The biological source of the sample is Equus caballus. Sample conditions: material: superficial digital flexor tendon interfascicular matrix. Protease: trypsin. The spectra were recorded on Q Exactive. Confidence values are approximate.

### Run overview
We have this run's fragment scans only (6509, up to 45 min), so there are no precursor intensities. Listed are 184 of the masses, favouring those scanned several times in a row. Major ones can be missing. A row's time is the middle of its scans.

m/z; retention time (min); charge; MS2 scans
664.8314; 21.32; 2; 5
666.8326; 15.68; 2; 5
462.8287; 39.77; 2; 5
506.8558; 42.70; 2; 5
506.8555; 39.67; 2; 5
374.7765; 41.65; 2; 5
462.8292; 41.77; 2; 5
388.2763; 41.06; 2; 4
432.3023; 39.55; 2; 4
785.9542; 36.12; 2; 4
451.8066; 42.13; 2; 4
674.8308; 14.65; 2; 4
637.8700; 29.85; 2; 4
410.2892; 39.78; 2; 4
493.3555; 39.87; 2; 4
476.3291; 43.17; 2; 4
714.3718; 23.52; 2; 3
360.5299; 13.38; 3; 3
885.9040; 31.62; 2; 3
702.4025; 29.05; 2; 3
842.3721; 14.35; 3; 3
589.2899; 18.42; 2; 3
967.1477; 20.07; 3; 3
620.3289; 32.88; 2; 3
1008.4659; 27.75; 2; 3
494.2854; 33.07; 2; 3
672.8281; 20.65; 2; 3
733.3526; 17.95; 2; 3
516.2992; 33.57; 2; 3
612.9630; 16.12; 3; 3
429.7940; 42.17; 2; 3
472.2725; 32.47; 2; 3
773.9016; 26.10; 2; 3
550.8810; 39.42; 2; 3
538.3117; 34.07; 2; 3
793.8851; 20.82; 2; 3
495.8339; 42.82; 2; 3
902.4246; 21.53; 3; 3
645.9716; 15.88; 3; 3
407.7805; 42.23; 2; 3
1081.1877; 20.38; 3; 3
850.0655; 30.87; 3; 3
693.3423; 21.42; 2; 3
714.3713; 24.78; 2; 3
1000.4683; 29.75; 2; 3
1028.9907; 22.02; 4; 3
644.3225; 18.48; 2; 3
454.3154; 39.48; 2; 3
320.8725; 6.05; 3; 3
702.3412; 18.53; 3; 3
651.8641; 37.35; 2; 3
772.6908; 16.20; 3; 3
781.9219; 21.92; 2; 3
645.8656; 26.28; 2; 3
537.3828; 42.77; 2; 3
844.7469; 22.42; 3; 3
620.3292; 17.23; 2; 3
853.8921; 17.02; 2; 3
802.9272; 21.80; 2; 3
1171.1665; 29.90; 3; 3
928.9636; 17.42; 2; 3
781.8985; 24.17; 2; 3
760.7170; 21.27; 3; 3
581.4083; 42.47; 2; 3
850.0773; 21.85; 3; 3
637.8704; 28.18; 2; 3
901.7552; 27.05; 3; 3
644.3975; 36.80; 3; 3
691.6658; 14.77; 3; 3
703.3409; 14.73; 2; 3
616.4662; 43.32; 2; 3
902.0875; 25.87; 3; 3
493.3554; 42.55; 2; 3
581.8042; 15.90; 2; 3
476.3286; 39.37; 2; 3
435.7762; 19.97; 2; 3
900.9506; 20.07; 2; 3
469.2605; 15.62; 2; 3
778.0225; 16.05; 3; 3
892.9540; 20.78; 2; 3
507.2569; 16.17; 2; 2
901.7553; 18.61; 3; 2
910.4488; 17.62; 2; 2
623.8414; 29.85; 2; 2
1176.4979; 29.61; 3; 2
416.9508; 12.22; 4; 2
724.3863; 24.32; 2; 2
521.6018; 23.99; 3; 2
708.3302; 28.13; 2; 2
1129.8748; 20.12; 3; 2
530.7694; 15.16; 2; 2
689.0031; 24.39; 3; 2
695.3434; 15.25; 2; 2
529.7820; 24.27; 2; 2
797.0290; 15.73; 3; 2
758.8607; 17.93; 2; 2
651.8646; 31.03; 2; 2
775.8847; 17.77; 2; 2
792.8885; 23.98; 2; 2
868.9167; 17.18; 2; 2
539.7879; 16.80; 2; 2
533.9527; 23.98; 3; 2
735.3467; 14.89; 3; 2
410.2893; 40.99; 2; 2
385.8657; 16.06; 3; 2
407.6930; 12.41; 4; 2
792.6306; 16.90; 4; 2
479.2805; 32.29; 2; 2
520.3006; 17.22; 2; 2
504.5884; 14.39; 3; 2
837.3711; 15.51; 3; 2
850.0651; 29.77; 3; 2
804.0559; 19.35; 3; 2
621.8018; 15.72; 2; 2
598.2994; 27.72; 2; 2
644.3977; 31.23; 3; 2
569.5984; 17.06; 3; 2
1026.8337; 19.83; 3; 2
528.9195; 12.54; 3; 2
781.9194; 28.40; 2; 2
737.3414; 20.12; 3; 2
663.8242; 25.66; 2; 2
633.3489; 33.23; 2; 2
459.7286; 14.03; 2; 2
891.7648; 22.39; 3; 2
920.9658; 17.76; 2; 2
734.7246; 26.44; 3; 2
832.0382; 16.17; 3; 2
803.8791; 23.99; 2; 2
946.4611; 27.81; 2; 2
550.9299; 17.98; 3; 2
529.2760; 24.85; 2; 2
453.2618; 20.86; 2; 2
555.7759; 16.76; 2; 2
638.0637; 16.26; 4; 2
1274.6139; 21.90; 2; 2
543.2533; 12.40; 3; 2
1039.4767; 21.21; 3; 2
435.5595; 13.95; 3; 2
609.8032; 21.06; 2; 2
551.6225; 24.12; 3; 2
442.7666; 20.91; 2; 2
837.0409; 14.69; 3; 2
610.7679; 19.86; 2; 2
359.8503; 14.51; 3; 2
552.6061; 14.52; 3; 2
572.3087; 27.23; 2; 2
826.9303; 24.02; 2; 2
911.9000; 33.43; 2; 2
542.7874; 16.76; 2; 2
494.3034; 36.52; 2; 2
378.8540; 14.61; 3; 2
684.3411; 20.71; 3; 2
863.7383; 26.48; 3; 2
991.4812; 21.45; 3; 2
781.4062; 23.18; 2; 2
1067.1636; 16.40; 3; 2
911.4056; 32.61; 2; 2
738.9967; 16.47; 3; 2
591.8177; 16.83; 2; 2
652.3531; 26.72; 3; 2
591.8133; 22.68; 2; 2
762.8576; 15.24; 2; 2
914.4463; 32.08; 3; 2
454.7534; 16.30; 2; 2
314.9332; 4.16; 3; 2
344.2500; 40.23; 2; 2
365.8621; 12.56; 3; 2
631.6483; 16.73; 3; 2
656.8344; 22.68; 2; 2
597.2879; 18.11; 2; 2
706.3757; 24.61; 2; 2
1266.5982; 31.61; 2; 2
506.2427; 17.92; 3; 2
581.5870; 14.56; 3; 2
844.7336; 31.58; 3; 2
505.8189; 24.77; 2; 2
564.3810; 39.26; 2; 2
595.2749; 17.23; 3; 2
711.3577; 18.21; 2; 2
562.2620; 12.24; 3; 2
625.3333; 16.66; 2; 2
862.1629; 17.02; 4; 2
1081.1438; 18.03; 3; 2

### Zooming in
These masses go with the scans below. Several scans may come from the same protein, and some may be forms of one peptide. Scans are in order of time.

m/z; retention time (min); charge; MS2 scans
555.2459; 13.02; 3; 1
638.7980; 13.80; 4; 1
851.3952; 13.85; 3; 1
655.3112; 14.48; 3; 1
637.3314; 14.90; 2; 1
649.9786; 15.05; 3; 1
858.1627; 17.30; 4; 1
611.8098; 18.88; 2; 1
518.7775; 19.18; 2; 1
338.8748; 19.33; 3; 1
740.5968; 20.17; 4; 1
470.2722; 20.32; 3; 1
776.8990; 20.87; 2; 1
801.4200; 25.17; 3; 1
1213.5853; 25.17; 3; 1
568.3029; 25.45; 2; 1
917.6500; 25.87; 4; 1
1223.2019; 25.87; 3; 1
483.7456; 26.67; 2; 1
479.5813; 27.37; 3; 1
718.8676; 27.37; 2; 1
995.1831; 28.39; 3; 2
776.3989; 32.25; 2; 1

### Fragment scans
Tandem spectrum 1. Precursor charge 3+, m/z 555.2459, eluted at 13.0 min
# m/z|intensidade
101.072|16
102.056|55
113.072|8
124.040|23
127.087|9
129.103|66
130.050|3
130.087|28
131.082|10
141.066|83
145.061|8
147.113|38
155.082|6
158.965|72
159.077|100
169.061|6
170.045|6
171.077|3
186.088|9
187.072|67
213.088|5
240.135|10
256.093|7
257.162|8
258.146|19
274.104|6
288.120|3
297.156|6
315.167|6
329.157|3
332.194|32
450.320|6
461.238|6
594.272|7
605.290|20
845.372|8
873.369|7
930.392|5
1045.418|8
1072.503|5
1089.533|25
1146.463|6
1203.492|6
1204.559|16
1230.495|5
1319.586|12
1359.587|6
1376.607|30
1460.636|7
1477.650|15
Top candidate: GETGDDGRDGVGSEGQK - secure, 99%
Peak assignments:
- 101.072: imm(Q)
- 102.056: imm(E)
- 129.103: y1-H2O
- 130.087: y1-NH3
- 145.061: int GS
- 147.113: y1
- 159.077: a2
- 169.061: b2-H2O
- 186.088: int GQ
- 187.072: b2
- 256.093: int TGD-H2O
- 257.162: y2-H2O
- 258.146: y2-NH3
- 274.104: int TGD
- 288.120: b3
- 315.167: y3-NH3
- 329.157: int DGR
- 332.194: y3
- 461.238: y4
- 594.272: y12-NH3++
- 605.290: y6
- 1072.503: y11-NH3
- 1089.533: y11
- 1203.492: b13
- 1204.559: y12
- 1319.586: y13
- 1359.587: y14-NH3
- 1376.607: y14
- 1460.636: y15-NH3
- 1477.650: y15

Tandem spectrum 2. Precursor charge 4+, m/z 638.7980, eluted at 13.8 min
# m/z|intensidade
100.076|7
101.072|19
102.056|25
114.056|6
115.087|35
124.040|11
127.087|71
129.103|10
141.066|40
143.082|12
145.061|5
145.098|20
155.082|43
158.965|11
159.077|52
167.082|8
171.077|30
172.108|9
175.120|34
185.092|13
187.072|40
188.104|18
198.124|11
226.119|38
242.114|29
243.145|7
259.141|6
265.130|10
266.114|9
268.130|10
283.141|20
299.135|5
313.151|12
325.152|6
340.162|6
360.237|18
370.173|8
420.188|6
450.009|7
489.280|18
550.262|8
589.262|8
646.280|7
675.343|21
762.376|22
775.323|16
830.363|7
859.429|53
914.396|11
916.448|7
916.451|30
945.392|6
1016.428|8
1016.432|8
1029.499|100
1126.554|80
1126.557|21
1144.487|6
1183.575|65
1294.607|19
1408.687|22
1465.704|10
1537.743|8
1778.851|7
Top candidate: no reliable match

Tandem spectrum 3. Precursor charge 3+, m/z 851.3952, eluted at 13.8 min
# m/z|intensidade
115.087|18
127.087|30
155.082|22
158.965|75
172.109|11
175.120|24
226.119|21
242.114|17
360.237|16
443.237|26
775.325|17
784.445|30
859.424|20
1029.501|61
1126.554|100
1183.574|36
Top candidate: unassigned

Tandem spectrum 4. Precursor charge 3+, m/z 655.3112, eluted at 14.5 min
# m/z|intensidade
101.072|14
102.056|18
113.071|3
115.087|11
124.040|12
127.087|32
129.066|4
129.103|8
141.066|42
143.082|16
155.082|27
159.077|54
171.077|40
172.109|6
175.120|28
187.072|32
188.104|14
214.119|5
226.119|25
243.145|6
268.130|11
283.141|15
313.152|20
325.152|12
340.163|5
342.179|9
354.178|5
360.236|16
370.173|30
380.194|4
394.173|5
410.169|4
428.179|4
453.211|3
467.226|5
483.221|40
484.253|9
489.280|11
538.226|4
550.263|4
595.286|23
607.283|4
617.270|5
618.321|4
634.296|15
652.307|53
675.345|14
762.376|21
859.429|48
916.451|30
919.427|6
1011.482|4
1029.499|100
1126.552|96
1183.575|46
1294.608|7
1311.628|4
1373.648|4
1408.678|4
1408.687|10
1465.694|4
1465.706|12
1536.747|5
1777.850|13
Top candidate: GEP[+15.9949]GAAGPQGPP[+15.9949]GPSGEEGKR - favoured, 70%
Peak assignments:
- 101.072: imm(Q)
- 102.056: imm(E)
- 115.087: int AA-CO
- 127.087: int GP-CO
- 129.066: int GA
- 143.082: int AA
- 155.082: int GP
- 159.077: a2
- 171.077: int P[+15.9949]G
- 172.109: y3-NH3++
- 175.120: y1
- 187.072: b2
- 226.119: int PQ
- 268.130: int GPP[+15.9949]
- 283.141: int GPQ
- 313.152: int P[+15.9949]GAA
- 325.152: int GPP[+15.9949]G
- 340.163: int GPQG
- 354.178: int AGPQ
- 360.236: y3
- 370.173: int P[+15.9949]GAAG
- 380.194: int PQGP
- 410.169: b5-H2O
- 428.179: b5
- 467.226: int P[+15.9949]GAAGP
- 489.280: y4
- 538.226: b7-H2O
- 550.263: int PQGPP[+15.9949]G
- 618.321: y5
- 675.345: y6
- 762.376: y7
- 859.429: y8
- 916.451: y9
- 1011.482: y10-H2O
- 1029.499: y10
- 1126.552: y11
- 1183.575: y12
- 1294.608: y13-NH3
- 1311.628: y13
- 1408.678: y14
- 1465.706: y15
- 1536.747: y16
- 1777.850: y19

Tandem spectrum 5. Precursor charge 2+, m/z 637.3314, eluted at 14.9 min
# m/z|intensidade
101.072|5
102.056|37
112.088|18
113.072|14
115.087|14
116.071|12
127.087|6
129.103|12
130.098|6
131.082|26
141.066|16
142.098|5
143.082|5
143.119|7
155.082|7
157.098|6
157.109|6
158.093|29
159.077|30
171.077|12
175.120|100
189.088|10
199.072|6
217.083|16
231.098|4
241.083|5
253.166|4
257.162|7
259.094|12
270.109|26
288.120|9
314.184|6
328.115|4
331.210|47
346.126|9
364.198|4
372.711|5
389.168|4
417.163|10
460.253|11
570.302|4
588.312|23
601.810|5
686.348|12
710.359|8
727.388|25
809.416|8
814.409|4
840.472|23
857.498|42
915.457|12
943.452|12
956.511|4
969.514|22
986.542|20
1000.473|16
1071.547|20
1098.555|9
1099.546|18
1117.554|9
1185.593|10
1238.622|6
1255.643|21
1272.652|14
Top candidate: ASEELRQEGVR - secure, 99%
Peak assignments:
- 101.072: imm(Q)
- 102.056: imm(E)
- 112.088: imm(R-NH3)
- 129.103: int GV-CO
- 131.082: a2
- 141.066: b2-H2O
- 157.098: int GV
- 157.109: y1-H2O
- 158.093: y1-NH3
- 159.077: b2
- 175.120: y1
- 189.088: int SE-CO
- 199.072: int SE-H2O
- 217.083: int SE
- 231.098: int EE-CO
- 241.083: int EE-H2O
- 257.162: y2-NH3
- 259.094: int EE
- 270.109: b3-H2O
- 288.120: b3
- 314.184: y3-NH3
- 328.115: int SEE-H2O
- 331.210: y3
- 346.126: int SEE
- 364.198: y6-NH3++
- 372.711: y6++
- 389.168: a4
- 417.163: b4
- 460.253: y4
- 570.302: y5-H2O
- 588.312: y5
- 601.810: y10++
- 686.348: b6
- 727.388: y6-NH3
- 814.409: b7
- 840.472: y7-NH3
- 857.498: y7
- 915.457: a8
- 943.452: b8
- 969.514: y8-NH3
- 986.542: y8
- 1000.473: b9
- 1071.547: a10
- 1098.555: y9-NH3
- 1099.546: b10
- 1185.593: y10-NH3

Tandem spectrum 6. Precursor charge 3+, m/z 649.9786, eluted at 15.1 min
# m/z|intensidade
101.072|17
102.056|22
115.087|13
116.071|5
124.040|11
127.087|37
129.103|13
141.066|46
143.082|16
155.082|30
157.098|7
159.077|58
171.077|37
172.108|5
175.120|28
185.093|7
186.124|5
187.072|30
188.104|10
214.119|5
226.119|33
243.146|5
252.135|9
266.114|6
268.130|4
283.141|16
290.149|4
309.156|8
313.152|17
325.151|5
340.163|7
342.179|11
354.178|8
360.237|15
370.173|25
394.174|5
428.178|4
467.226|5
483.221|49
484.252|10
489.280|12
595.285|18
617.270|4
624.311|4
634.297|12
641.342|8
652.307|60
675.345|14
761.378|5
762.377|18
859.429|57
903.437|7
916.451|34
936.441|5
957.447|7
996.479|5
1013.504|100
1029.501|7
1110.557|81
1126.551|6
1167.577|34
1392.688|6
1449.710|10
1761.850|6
Top candidate: GEP[+15.9949]GAAGPQGPPGPSGEEGKR - uncertain, 60%
Peak assignments:
- 101.072: imm(Q)
- 102.056: imm(E)
- 115.087: int AA-CO
- 127.087: int GP-CO
- 143.082: int AA
- 155.082: int GP
- 157.098: int PS-CO
- 159.077: a2
- 171.077: int P[+15.9949]G
- 172.108: y3-NH3++
- 175.120: y1
- 185.093: int PS
- 186.124: int GK
- 187.072: b2
- 226.119: int PQ
- 252.135: int GPP
- 283.141: int GPQ
- 309.156: int GPPG
- 313.152: int P[+15.9949]GAA
- 340.163: int GPQG
- 354.178: int AGPQ
- 360.237: y3
- 370.173: int P[+15.9949]GAAG
- 428.178: b5
- 467.226: int P[+15.9949]GAAGP
- 489.280: y4
- 675.345: y6
- 762.377: y7
- 859.429: y8
- 916.451: y9
- 996.479: y10-NH3
- 1013.504: y10
- 1110.557: y11
- 1167.577: y12
- 1392.688: y14
- 1449.710: y15
- 1761.850: y19

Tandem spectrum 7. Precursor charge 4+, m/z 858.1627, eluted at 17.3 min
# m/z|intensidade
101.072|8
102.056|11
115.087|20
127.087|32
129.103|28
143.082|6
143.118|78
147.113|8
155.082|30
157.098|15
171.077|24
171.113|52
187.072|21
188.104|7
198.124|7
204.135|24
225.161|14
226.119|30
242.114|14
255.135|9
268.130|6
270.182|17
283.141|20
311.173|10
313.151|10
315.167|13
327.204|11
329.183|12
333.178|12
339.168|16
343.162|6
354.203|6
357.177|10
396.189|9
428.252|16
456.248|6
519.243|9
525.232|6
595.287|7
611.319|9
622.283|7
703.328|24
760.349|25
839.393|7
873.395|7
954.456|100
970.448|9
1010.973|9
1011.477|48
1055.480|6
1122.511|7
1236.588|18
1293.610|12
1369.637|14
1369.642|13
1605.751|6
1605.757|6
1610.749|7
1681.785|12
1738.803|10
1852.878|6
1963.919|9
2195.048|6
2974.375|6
Top candidate: GLVGEP[+15.9949]GPAGSKGESGNKGEP[+15.9949]GAAGPQGPPGPSGEEGK - outside chance, 25%
Peak assignments:
- 101.072: imm(Q)
- 102.056: imm(E)
- 115.087: int AA-CO
- 127.087: int GP-CO
- 129.103: y1-H2O
- 143.082: int AA
- 143.118: a2
- 147.113: y1
- 155.082: int GP
- 157.098: int VG
- 171.077: int P[+15.9949]G
- 171.113: b2
- 187.072: int GE
- 198.124: int PQ-CO
- 204.135: y2
- 226.119: int PQ
- 242.114: int P[+15.9949]GA
- 268.130: int P[+15.9949]GP
- 270.182: b3
- 283.141: int GPQ
- 313.151: int PAGS
- 315.167: y3-H2O
- 327.204: b4
- 333.178: y3
- 339.168: int P[+15.9949]GPA
- 343.162: y7-H2O++
- 396.189: int P[+15.9949]GPAG
- 428.252: a5
- 456.248: b5
- 519.243: y5
- 525.232: int PGPSGE
- 703.328: y7
- 760.349: y8
- 839.393: y9-H2O
- 954.456: y10
- 1011.477: y11
- 1122.511: y12-NH3
- 1236.588: y13
- 1293.610: y14
- 1605.751: y18
- 2974.375: y33

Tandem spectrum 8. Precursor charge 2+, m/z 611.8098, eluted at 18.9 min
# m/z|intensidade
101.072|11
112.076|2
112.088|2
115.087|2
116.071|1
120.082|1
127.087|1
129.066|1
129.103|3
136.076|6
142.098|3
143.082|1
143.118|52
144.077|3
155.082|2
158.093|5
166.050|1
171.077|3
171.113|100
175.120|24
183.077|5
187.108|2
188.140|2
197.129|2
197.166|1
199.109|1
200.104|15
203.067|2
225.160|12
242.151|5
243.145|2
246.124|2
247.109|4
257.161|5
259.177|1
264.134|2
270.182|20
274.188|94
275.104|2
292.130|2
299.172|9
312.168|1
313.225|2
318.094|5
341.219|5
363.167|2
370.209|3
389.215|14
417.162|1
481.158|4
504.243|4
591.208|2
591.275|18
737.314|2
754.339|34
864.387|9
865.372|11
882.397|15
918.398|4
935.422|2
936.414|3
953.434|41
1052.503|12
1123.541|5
Top candidate: VAVAQYSDDVR - secure, 99%
Peak assignments:
- 101.072: imm(Q)
- 112.088: imm(R-NH3)
- 136.076: imm(Y)
- 143.118: a2
- 158.093: y1-NH3
- 171.113: b2
- 175.120: y1
- 200.104: int AQ
- 203.067: int SD
- 242.151: int AVA
- 257.161: y2-NH3
- 264.134: int QY-CO
- 270.182: b3
- 274.188: y2
- 292.130: int QY
- 299.172: int VAQ
- 313.225: a4
- 318.094: int SDD
- 341.219: b4
- 363.167: int AQY
- 370.209: int AVAQ
- 389.215: y3
- 417.162: int SDDV
- 481.158: int YSDD
- 504.243: y4
- 591.275: y5
- 737.314: y6-NH3
- 754.339: y6
- 864.387: y7-H2O
- 865.372: y7-NH3
- 882.397: y7
- 935.422: y8-H2O
- 936.414: y8-NH3
- 953.434: y8
- 1052.503: y9
- 1123.541: y10

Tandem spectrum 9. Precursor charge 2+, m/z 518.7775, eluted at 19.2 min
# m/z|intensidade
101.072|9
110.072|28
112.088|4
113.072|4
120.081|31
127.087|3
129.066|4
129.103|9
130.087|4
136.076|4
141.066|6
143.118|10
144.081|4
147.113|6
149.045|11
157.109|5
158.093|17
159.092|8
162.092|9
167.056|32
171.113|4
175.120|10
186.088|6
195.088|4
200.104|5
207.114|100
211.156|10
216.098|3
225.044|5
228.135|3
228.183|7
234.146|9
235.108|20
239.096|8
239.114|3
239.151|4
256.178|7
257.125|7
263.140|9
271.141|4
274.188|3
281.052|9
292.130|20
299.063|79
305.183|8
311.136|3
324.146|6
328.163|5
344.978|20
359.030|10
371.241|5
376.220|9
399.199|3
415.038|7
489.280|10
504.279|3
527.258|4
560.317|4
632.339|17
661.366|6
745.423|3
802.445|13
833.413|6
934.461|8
Top candidate: SFGLGAQAASK - secure, 99%
Peak assignments:
- 101.072: imm(Q)
- 120.081: imm(F)
- 129.103: y1-H2O
- 130.087: y1-NH3
- 147.113: y1
- 207.114: a2
- 228.135: int GLG
- 234.146: y2
- 235.108: b2
- 257.125: int GAQ
- 271.141: int AQA
- 292.130: b3
- 305.183: y3
- 328.163: int GAQA
- 376.220: y4
- 504.279: y5
- 632.339: y7
- 745.423: y8
- 802.445: y9

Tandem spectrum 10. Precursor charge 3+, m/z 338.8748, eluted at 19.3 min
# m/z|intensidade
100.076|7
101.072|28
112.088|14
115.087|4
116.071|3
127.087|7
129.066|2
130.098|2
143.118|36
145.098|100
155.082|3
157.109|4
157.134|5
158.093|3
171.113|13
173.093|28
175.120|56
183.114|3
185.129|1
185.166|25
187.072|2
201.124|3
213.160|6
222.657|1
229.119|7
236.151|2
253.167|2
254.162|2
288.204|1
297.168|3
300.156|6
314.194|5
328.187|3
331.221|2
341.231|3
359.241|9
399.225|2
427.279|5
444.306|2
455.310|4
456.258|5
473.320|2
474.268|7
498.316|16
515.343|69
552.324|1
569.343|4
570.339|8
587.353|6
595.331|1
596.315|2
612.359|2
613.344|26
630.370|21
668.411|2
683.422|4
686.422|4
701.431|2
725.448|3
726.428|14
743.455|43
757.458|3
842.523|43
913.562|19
Top candidate: TAVLDAIRR - secure, 99%
Peak assignments:
- 112.088: imm(R-NH3)
- 143.118: int AV-CO
- 145.098: a2
- 155.082: b2-H2O
- 157.109: y1-H2O
- 157.134: int AI-CO
- 158.093: y1-NH3
- 171.113: int AV
- 173.093: b2
- 175.120: y1
- 185.129: int AI
- 185.166: int VL-CO
- 187.072: int DA
- 201.124: int LD-CO
- 213.160: int VL
- 222.657: y3++
- 229.119: int LD
- 300.156: int LDA
- 314.194: y2-NH3
- 328.187: int VLD
- 331.221: y2
- 341.231: int AIR
- 399.225: int AVLD
- 427.279: y3-NH3
- 444.306: y3
- 456.258: int DAIR
- 498.316: y4-NH3
- 515.343: y4
- 612.359: y5-H2O
- 613.344: y5-NH3
- 630.370: y5
- 725.448: y6-H2O
- 726.428: y6-NH3
- 743.455: y6
- 842.523: y7
- 913.562: y8

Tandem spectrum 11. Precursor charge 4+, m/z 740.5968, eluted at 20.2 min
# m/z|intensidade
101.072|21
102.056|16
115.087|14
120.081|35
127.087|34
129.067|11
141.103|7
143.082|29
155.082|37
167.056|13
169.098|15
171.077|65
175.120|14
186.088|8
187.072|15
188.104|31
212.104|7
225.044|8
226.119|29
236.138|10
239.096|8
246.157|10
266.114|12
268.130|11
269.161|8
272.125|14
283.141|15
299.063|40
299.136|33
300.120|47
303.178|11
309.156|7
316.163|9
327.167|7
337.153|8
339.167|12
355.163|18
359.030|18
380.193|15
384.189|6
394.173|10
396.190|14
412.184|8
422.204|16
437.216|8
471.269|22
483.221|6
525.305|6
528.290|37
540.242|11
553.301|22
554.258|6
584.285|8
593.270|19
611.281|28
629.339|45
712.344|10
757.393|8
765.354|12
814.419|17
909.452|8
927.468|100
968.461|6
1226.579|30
Top candidate: GPP[+15.9949]GASGAPGPQGFQGPAGEP[+15.9949]GEP[+15.9949]GQTGPAGAR - favoured, 70%
Peak assignments:
- 101.072: imm(Q)
- 102.056: imm(E)
- 120.081: imm(F)
- 127.087: a2
- 129.067: int GA
- 141.103: int AP-CO
- 143.082: int P[+15.9949]G-CO
- 155.082: b2
- 169.098: int AP
- 171.077: int P[+15.9949]G
- 175.120: y1
- 186.088: int QG
- 187.072: int GE
- 226.119: int PQ
- 236.138: y5++
- 246.157: y2
- 268.130: b3
- 283.141: int GPQ
- 299.136: int P[+15.9949]GQ
- 300.120: int GEP[+15.9949]
- 303.178: y3
- 327.167: int TGPA
- 339.167: int PP[+15.9949]GA
- 355.163: int PAGE
- 380.193: int PGPQ
- 384.189: int QTGP
- 396.190: b5
- 437.216: int PGPQG
- 471.269: y5
- 483.221: b6
- 528.290: y6
- 540.242: b7
- 554.258: int P[+15.9949]GQTGP
- 584.285: int PGPQGF
- 593.270: b8-H2O
- 611.281: b8
- 629.339: y7
- 757.393: y8
- 765.354: b10
- 814.419: y9
- 909.452: y10-H2O
- 927.468: y10
- 1226.579: y13

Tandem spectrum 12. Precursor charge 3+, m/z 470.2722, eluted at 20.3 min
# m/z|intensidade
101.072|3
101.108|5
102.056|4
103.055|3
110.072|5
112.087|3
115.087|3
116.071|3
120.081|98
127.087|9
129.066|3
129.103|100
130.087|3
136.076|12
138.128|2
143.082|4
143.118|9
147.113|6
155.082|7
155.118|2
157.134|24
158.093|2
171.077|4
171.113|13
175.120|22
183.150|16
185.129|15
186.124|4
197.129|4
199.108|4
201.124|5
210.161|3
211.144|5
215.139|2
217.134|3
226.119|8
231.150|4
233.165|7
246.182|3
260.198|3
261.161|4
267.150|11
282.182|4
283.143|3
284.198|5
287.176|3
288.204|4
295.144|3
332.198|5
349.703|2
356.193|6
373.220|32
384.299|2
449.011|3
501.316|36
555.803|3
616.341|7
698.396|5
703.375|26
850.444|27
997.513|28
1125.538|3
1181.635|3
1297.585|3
Top candidate: KVAIFFSDKPTR - secure, 99%
Peak assignments:
- 101.108: a1
- 112.087: imm(R-NH3)
- 120.081: imm(F)
- 143.118: int VA-CO
- 157.134: int AI-CO
- 158.093: y1-NH3
- 171.113: int VA
- 175.120: y1
- 185.129: int AI
- 199.108: int PT
- 210.161: b2-H2O
- 211.144: b2-NH3
- 233.165: int IF-CO
- 261.161: int IF
- 267.150: int FF-CO
- 282.182: b3-NH3
- 284.198: int VAI
- 295.144: int FF
- 332.198: int AIF
- 356.193: y3-NH3
- 373.220: y3
- 501.316: y4
- 555.803: y9++
- 616.341: y5
- 703.375: y6
- 850.444: y7
- 997.513: y8
- 1181.635: y10

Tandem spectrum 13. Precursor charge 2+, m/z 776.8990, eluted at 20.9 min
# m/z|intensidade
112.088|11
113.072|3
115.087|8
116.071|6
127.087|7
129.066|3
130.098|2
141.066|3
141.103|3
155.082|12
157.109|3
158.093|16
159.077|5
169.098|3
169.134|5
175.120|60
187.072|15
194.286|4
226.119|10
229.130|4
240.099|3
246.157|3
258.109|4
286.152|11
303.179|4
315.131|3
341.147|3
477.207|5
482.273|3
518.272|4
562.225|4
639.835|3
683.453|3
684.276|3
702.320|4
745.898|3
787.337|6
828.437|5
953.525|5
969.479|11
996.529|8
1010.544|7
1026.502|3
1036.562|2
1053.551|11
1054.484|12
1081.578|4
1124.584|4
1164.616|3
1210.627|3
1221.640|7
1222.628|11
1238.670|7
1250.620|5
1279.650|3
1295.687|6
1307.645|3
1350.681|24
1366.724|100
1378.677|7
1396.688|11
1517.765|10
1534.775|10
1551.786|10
Top candidate: EGGPASGWAGLLPGGAR - outside chance, 25%; RAEGLYLFENGQR - outside chance, 20%
More than one peptide fits the precursor and some of the fragments.
Peak assignments for the first candidate:
- 112.088: imm(R-NH3)
- 127.087: int GP-CO
- 129.066: int AG
- 141.103: int PA-CO
- 155.082: int GP
- 157.109: y1-H2O
- 158.093: y1-NH3
- 159.077: a2
- 169.098: int PA
- 175.120: y1
- 187.072: b2
- 226.119: int GPA
- 229.130: y2-NH3
- 246.157: y2
- 286.152: y3-NH3
- 303.179: y3
- 341.147: b4
- 1124.584: y12-NH3
- 1222.628: a14
- 1250.620: b14
- 1279.650: a15
- 1307.645: b15
- 1350.681: a16
- 1366.724: y15
- 1378.677: b16

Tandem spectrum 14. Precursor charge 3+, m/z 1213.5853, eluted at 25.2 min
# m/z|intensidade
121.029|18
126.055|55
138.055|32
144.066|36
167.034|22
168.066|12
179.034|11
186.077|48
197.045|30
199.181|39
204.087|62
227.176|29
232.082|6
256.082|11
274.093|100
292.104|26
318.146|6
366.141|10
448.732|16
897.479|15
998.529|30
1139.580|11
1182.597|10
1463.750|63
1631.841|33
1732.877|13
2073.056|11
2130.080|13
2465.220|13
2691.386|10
Top candidate: not identified

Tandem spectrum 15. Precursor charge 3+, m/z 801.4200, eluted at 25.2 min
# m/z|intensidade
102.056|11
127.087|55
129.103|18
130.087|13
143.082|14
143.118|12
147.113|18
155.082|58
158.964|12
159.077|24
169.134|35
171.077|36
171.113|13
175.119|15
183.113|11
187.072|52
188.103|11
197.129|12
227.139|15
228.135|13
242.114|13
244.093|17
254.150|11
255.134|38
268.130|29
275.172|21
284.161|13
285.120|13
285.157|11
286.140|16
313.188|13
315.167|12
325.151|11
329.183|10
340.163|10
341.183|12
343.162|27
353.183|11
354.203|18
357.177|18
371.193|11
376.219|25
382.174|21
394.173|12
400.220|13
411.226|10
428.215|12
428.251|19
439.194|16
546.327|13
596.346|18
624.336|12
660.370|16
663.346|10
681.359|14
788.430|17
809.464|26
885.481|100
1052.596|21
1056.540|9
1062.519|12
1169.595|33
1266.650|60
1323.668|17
Top candidate: GEVGLP[+15.9949]GLSGPVGPP[+15.9949]GNPGANGLTGAK - uncertain, 60%
Peak assignments:
- 102.056: imm(E)
- 129.103: y1-H2O
- 130.087: y1-NH3
- 147.113: y1
- 159.077: a2
- 187.072: b2
- 242.114: int SGP
- 254.150: int GPV
- 268.130: b3-H2O
- 275.172: y3
- 284.161: int GLP[+15.9949]
- 285.120: int P[+15.9949]GN
- 285.157: int NGL
- 286.140: b3
- 315.167: a4
- 325.151: b4-H2O
- 329.183: int GLTG
- 340.163: int NPGA
- 341.183: int GLP[+15.9949]G
- 343.162: b4
- 371.193: int P[+15.9949]GLS
- 376.219: y4
- 382.174: int PP[+15.9949]GN
- 428.215: int P[+15.9949]GLSG
- 439.194: int P[+15.9949]GNPG
- 546.327: y6
- 660.370: y7
- 788.430: y9
- 885.481: y10
- 1056.540: y12
- 1169.595: y13
- 1266.650: y14
- 1323.668: y15

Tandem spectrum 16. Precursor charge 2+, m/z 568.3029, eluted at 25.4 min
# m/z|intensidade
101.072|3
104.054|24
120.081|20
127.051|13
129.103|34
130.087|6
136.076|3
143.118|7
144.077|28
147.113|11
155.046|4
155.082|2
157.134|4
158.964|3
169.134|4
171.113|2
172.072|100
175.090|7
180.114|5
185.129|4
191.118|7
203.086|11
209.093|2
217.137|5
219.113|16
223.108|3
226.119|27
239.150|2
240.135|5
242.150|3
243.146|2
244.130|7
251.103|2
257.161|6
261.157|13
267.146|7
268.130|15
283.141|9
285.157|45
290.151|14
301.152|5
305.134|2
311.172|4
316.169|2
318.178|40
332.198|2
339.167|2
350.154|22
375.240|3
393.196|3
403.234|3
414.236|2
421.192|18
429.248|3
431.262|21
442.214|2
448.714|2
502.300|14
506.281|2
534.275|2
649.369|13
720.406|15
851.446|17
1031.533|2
Top candidate: NGIMAFAIGNK - secure, 99%
Peak assignments:
- 104.054: imm(M)
- 120.081: imm(F)
- 129.103: y1-H2O
- 130.087: y1-NH3
- 143.118: int GI-CO
- 144.077: a2
- 147.113: y1
- 155.046: b2-NH3
- 157.134: int AI-CO
- 171.113: int GI
- 172.072: b2
- 175.090: int MA-CO
- 185.129: int AI
- 191.118: int AF-CO
- 203.086: int MA
- 219.113: int AF
- 242.150: int AIG
- 243.146: y2-H2O
- 244.130: y2-NH3
- 257.161: a3
- 261.157: y2
- 267.146: b3-H2O
- 268.130: b3-NH3
- 285.157: b3
- 290.151: int AFA
- 301.152: y3-NH3
- 316.169: int IMA
- 318.178: y3
- 332.198: int FAI
- 350.154: int MAF
- 403.234: int AFAI
- 414.236: y4-NH3
- 421.192: int MAFA
- 431.262: y4
- 502.300: y5
- 649.369: y6
- 720.406: y7
- 851.446: y8

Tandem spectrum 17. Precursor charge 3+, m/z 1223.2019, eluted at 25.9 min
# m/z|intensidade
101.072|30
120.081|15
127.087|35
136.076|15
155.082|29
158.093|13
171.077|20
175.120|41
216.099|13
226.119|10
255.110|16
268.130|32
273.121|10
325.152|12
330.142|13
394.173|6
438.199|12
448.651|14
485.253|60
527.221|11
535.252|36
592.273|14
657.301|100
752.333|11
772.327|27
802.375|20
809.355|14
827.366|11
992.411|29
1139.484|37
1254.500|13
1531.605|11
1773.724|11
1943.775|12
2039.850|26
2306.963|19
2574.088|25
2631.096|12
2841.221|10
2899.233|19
Top candidate: no confident match

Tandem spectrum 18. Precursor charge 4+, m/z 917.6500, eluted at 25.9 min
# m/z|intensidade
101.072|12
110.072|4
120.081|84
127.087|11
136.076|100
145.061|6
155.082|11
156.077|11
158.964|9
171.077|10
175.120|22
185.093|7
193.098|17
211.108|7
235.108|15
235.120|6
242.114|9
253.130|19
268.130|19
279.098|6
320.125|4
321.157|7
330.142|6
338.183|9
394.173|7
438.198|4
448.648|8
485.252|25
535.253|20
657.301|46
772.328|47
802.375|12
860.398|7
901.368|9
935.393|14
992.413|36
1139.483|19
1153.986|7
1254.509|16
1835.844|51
Top candidate: unidentified

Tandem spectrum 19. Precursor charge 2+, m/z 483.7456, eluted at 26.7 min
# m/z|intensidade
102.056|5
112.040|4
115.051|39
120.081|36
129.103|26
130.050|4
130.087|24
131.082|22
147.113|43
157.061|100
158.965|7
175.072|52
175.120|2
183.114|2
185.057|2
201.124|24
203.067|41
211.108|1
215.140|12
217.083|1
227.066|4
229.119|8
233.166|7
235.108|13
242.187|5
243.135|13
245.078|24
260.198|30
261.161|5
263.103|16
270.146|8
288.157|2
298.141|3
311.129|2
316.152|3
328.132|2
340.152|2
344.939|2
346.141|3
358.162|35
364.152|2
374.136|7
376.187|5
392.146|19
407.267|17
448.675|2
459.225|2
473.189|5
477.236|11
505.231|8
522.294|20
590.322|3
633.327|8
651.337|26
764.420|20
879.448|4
Top candidate: SDLEDFLK - secure, 99%
Peak assignments:
- 102.056: imm(E)
- 120.081: imm(F)
- 129.103: y1-H2O
- 130.087: y1-NH3
- 147.113: y1
- 175.072: a2
- 185.057: b2-H2O
- 201.124: int DL-CO
- 203.067: b2
- 215.140: int LE-CO
- 217.083: int ED-CO
- 227.066: int ED-H2O
- 229.119: int DL
- 233.166: int FL-CO
- 235.108: int DF-CO
- 242.187: y2-H2O
- 243.135: int LE
- 245.078: int ED
- 260.198: y2
- 261.161: int FL
- 263.103: int DF
- 288.157: a3
- 298.141: b3-H2O
- 316.152: b3
- 340.152: int DLE-H2O
- 358.162: int DLE
- 374.136: int EDF-H2O
- 376.187: int DFL
- 392.146: int EDF
- 407.267: y3
- 473.189: int DLED
- 505.231: int LEDF
- 522.294: y4
- 633.327: y5-H2O
- 651.337: y5
- 764.420: y6
- 879.448: y7

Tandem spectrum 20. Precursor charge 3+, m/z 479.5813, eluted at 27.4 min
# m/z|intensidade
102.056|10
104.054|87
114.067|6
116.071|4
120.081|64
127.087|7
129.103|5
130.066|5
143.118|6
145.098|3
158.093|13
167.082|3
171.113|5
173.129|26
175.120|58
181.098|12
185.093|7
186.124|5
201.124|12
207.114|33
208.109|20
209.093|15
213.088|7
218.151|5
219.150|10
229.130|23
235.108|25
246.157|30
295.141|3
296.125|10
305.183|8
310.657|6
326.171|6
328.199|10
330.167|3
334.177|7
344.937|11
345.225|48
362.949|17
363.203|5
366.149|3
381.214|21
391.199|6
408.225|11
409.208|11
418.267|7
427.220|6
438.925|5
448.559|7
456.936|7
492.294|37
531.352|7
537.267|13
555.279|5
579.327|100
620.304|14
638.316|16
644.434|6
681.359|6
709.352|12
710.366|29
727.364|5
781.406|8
Top candidate: QPSLETAMSFVAR - secure, 99%
Peak assignments:
- 102.056: imm(E)
- 104.054: imm(M)
- 120.081: imm(F)
- 143.118: int VA-CO
- 158.093: y1-NH3
- 167.082: int PS-H2O
- 171.113: int VA
- 173.129: int SL-CO
- 175.120: y1
- 185.093: int PS
- 201.124: int SL
- 207.114: int SF-CO
- 208.109: b2-H2O
- 209.093: b2-NH3
- 229.130: y2-NH3
- 235.108: int SF
- 246.157: y2
- 295.141: b3-H2O
- 296.125: b3-NH3
- 328.199: y3-NH3
- 330.167: int SLE
- 334.177: int SFV
- 345.225: y3
- 366.149: int MSF
- 408.225: b4-H2O
- 409.208: b4-NH3
- 427.220: int PSLE
- 492.294: y4
- 537.267: b5-H2O
- 555.279: b5
- 579.327: y5
- 638.316: b6-H2O
- 709.352: b7-H2O
- 710.366: y6
- 727.364: b7
- 781.406: y7

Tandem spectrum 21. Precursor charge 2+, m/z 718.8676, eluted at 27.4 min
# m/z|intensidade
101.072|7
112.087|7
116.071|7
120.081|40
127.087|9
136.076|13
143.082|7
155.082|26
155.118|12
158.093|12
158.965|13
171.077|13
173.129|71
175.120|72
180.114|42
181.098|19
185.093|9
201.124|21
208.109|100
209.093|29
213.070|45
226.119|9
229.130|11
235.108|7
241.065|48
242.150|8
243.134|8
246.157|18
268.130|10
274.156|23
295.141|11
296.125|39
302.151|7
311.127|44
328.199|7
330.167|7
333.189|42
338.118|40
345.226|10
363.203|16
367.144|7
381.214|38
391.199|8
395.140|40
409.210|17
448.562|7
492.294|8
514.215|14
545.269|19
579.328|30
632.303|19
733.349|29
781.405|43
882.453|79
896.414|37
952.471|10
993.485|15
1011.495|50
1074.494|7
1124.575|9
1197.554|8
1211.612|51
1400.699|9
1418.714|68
The same neutral mass as scan 20, in a different charge state and at about the same time. Recurring here: that scan's y1, y2, y3, y4, y5 and y7.
Top candidate: QPSLETAMSFVAR - secure, 99%
Peak assignments:
- 101.072: a1
- 112.087: imm(R-NH3)
- 120.081: imm(F)
- 158.093: y1-NH3
- 173.129: int SL-CO
- 175.120: y1
- 185.093: int PS
- 201.124: int SL
- 208.109: b2-H2O
- 209.093: b2-NH3
- 226.119: b2
- 229.130: y2-NH3
- 235.108: int SF
- 243.134: int LE
- 246.157: y2
- 295.141: b3-H2O
- 296.125: b3-NH3
- 328.199: y3-NH3
- 330.167: int SLE
- 345.226: y3
- 409.210: b4-NH3
- 492.294: y4
- 579.328: y5
- 781.405: y7
- 882.453: y8
- 993.485: y9-H2O
- 1011.495: y9
- 1074.494: b10-H2O
- 1124.575: y10
- 1211.612: y11

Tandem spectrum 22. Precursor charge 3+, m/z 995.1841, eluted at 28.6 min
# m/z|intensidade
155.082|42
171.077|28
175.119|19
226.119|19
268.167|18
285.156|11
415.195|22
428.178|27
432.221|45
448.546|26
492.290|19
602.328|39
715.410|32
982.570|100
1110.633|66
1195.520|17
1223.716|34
Top candidate: GPSGEP[+15.9949]GTAGPP[+15.9949]GTP[+15.9949]GPQGLLGAPGILGLP[+15.9949]GSR - outside chance, 30%
Peak assignments:
- 155.082: b2
- 171.077: int P[+15.9949]G
- 175.119: y1
- 226.119: int PQ
- 268.167: int PGI
- 415.195: y4-NH3
- 428.178: b5
- 432.221: y4
- 602.328: y6
- 715.410: y7
- 982.570: y10
- 1110.633: y12
- 1195.520: b14
- 1223.716: y13

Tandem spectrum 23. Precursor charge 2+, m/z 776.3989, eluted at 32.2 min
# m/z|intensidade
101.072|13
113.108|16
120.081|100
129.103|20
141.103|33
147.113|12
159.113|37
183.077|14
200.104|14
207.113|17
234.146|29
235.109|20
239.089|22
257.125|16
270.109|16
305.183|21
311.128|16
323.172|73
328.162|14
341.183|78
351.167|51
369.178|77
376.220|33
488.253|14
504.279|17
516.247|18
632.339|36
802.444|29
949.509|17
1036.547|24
Relative to scan 9, this peptide measures about 515.24 Da heavier. The peaks in common include scan 9's y1, y2, y3, y4, y5, y7 and y9.
Top candidate: [-17.0265]-QASVFSFGLGAQAASK - secure, 99%
Peak assignments:
- 101.072: imm(Q)
- 120.081: imm(F)
- 129.103: y1-H2O
- 147.113: y1
- 183.077: b2
- 200.104: int AQ
- 207.113: int FS-CO
- 234.146: y2
- 235.109: int FS
- 257.125: int GAQ
- 270.109: b3
- 305.183: y3
- 328.162: int GAQA
- 341.183: a4
- 351.167: b4-H2O
- 369.178: b4
- 376.220: y4
- 488.253: a5
- 504.279: y5
- 516.247: b5
- 632.339: y7
- 802.444: y9
- 949.509: y10
- 1036.547: y11

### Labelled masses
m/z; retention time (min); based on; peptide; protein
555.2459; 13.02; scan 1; GETGDDGRDGVGSEGQK; COL6A3
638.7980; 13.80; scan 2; no label; -
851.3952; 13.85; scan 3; no label; -
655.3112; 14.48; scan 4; GEP[+15.9949]GAAGPQGPP[+15.9949]GPSGEEGKR (uncertain); COL1A2, if the peptide is right
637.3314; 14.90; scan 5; ASEELRQEGVR; COL6A3
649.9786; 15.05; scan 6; GEP[+15.9949]GAAGPQGPPGPSGEEGKR (uncertain); COL1A2, if the peptide is right
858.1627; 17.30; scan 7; GLVGEP[+15.9949]GPAGSKGESGNKGEP[+15.9949]GAAGPQGPPGPSGEEGK (only a guess); COL1A2, if the peptide is right
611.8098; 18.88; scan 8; VAVAQYSDDVR; COL6A3
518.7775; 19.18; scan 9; SFGLGAQAASK; COL6A3
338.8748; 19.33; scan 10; TAVLDAIRR; COL6A3
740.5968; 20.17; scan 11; GPP[+15.9949]GASGAPGPQGFQGPAGEP[+15.9949]GEP[+15.9949]GQTGPAGAR (uncertain); COL1A2, if the peptide is right
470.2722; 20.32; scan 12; KVAIFFSDKPTR; COL6A3
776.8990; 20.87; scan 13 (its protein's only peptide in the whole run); EGGPASGWAGLLPGGAR (only a guess); OSTC, if the peptide is right (rests on one peptide)
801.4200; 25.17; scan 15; GEVGLP[+15.9949]GLSGPVGPP[+15.9949]GNPGANGLTGAK (uncertain); COL1A2, if the peptide is right
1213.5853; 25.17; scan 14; no label; -
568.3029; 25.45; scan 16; NGIMAFAIGNK; COL6A3
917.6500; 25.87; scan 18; no label; -
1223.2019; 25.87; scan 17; no label; -
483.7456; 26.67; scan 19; SDLEDFLK; COL6A3
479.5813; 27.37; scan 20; QPSLETAMSFVAR; COL6A3
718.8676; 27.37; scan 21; QPSLETAMSFVAR; COL6A3
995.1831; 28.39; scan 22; GPSGEP[+15.9949]GTAGPP[+15.9949]GTP[+15.9949]GPQGLLGAPGILGLP[+15.9949]GSR (only a guess); COL1A2, if the peptide is right
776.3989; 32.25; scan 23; [-17.0265]-QASVFSFGLGAQAASK; COL6A3

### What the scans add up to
- Scans 1, 5, 8, 9, 10, 12, 16, 19, 20, 21 and 23: 10 peptides of Collagen alpha-3(VI) chain (COL6A3, A0A5F5PTP6). These scans cover residues 477-492, 681-691, 981-991, 1603-1611, 2071-2081, 2397-2413, 2590-2602, 2616-2627 and 2678-2685 of its 3273 residues.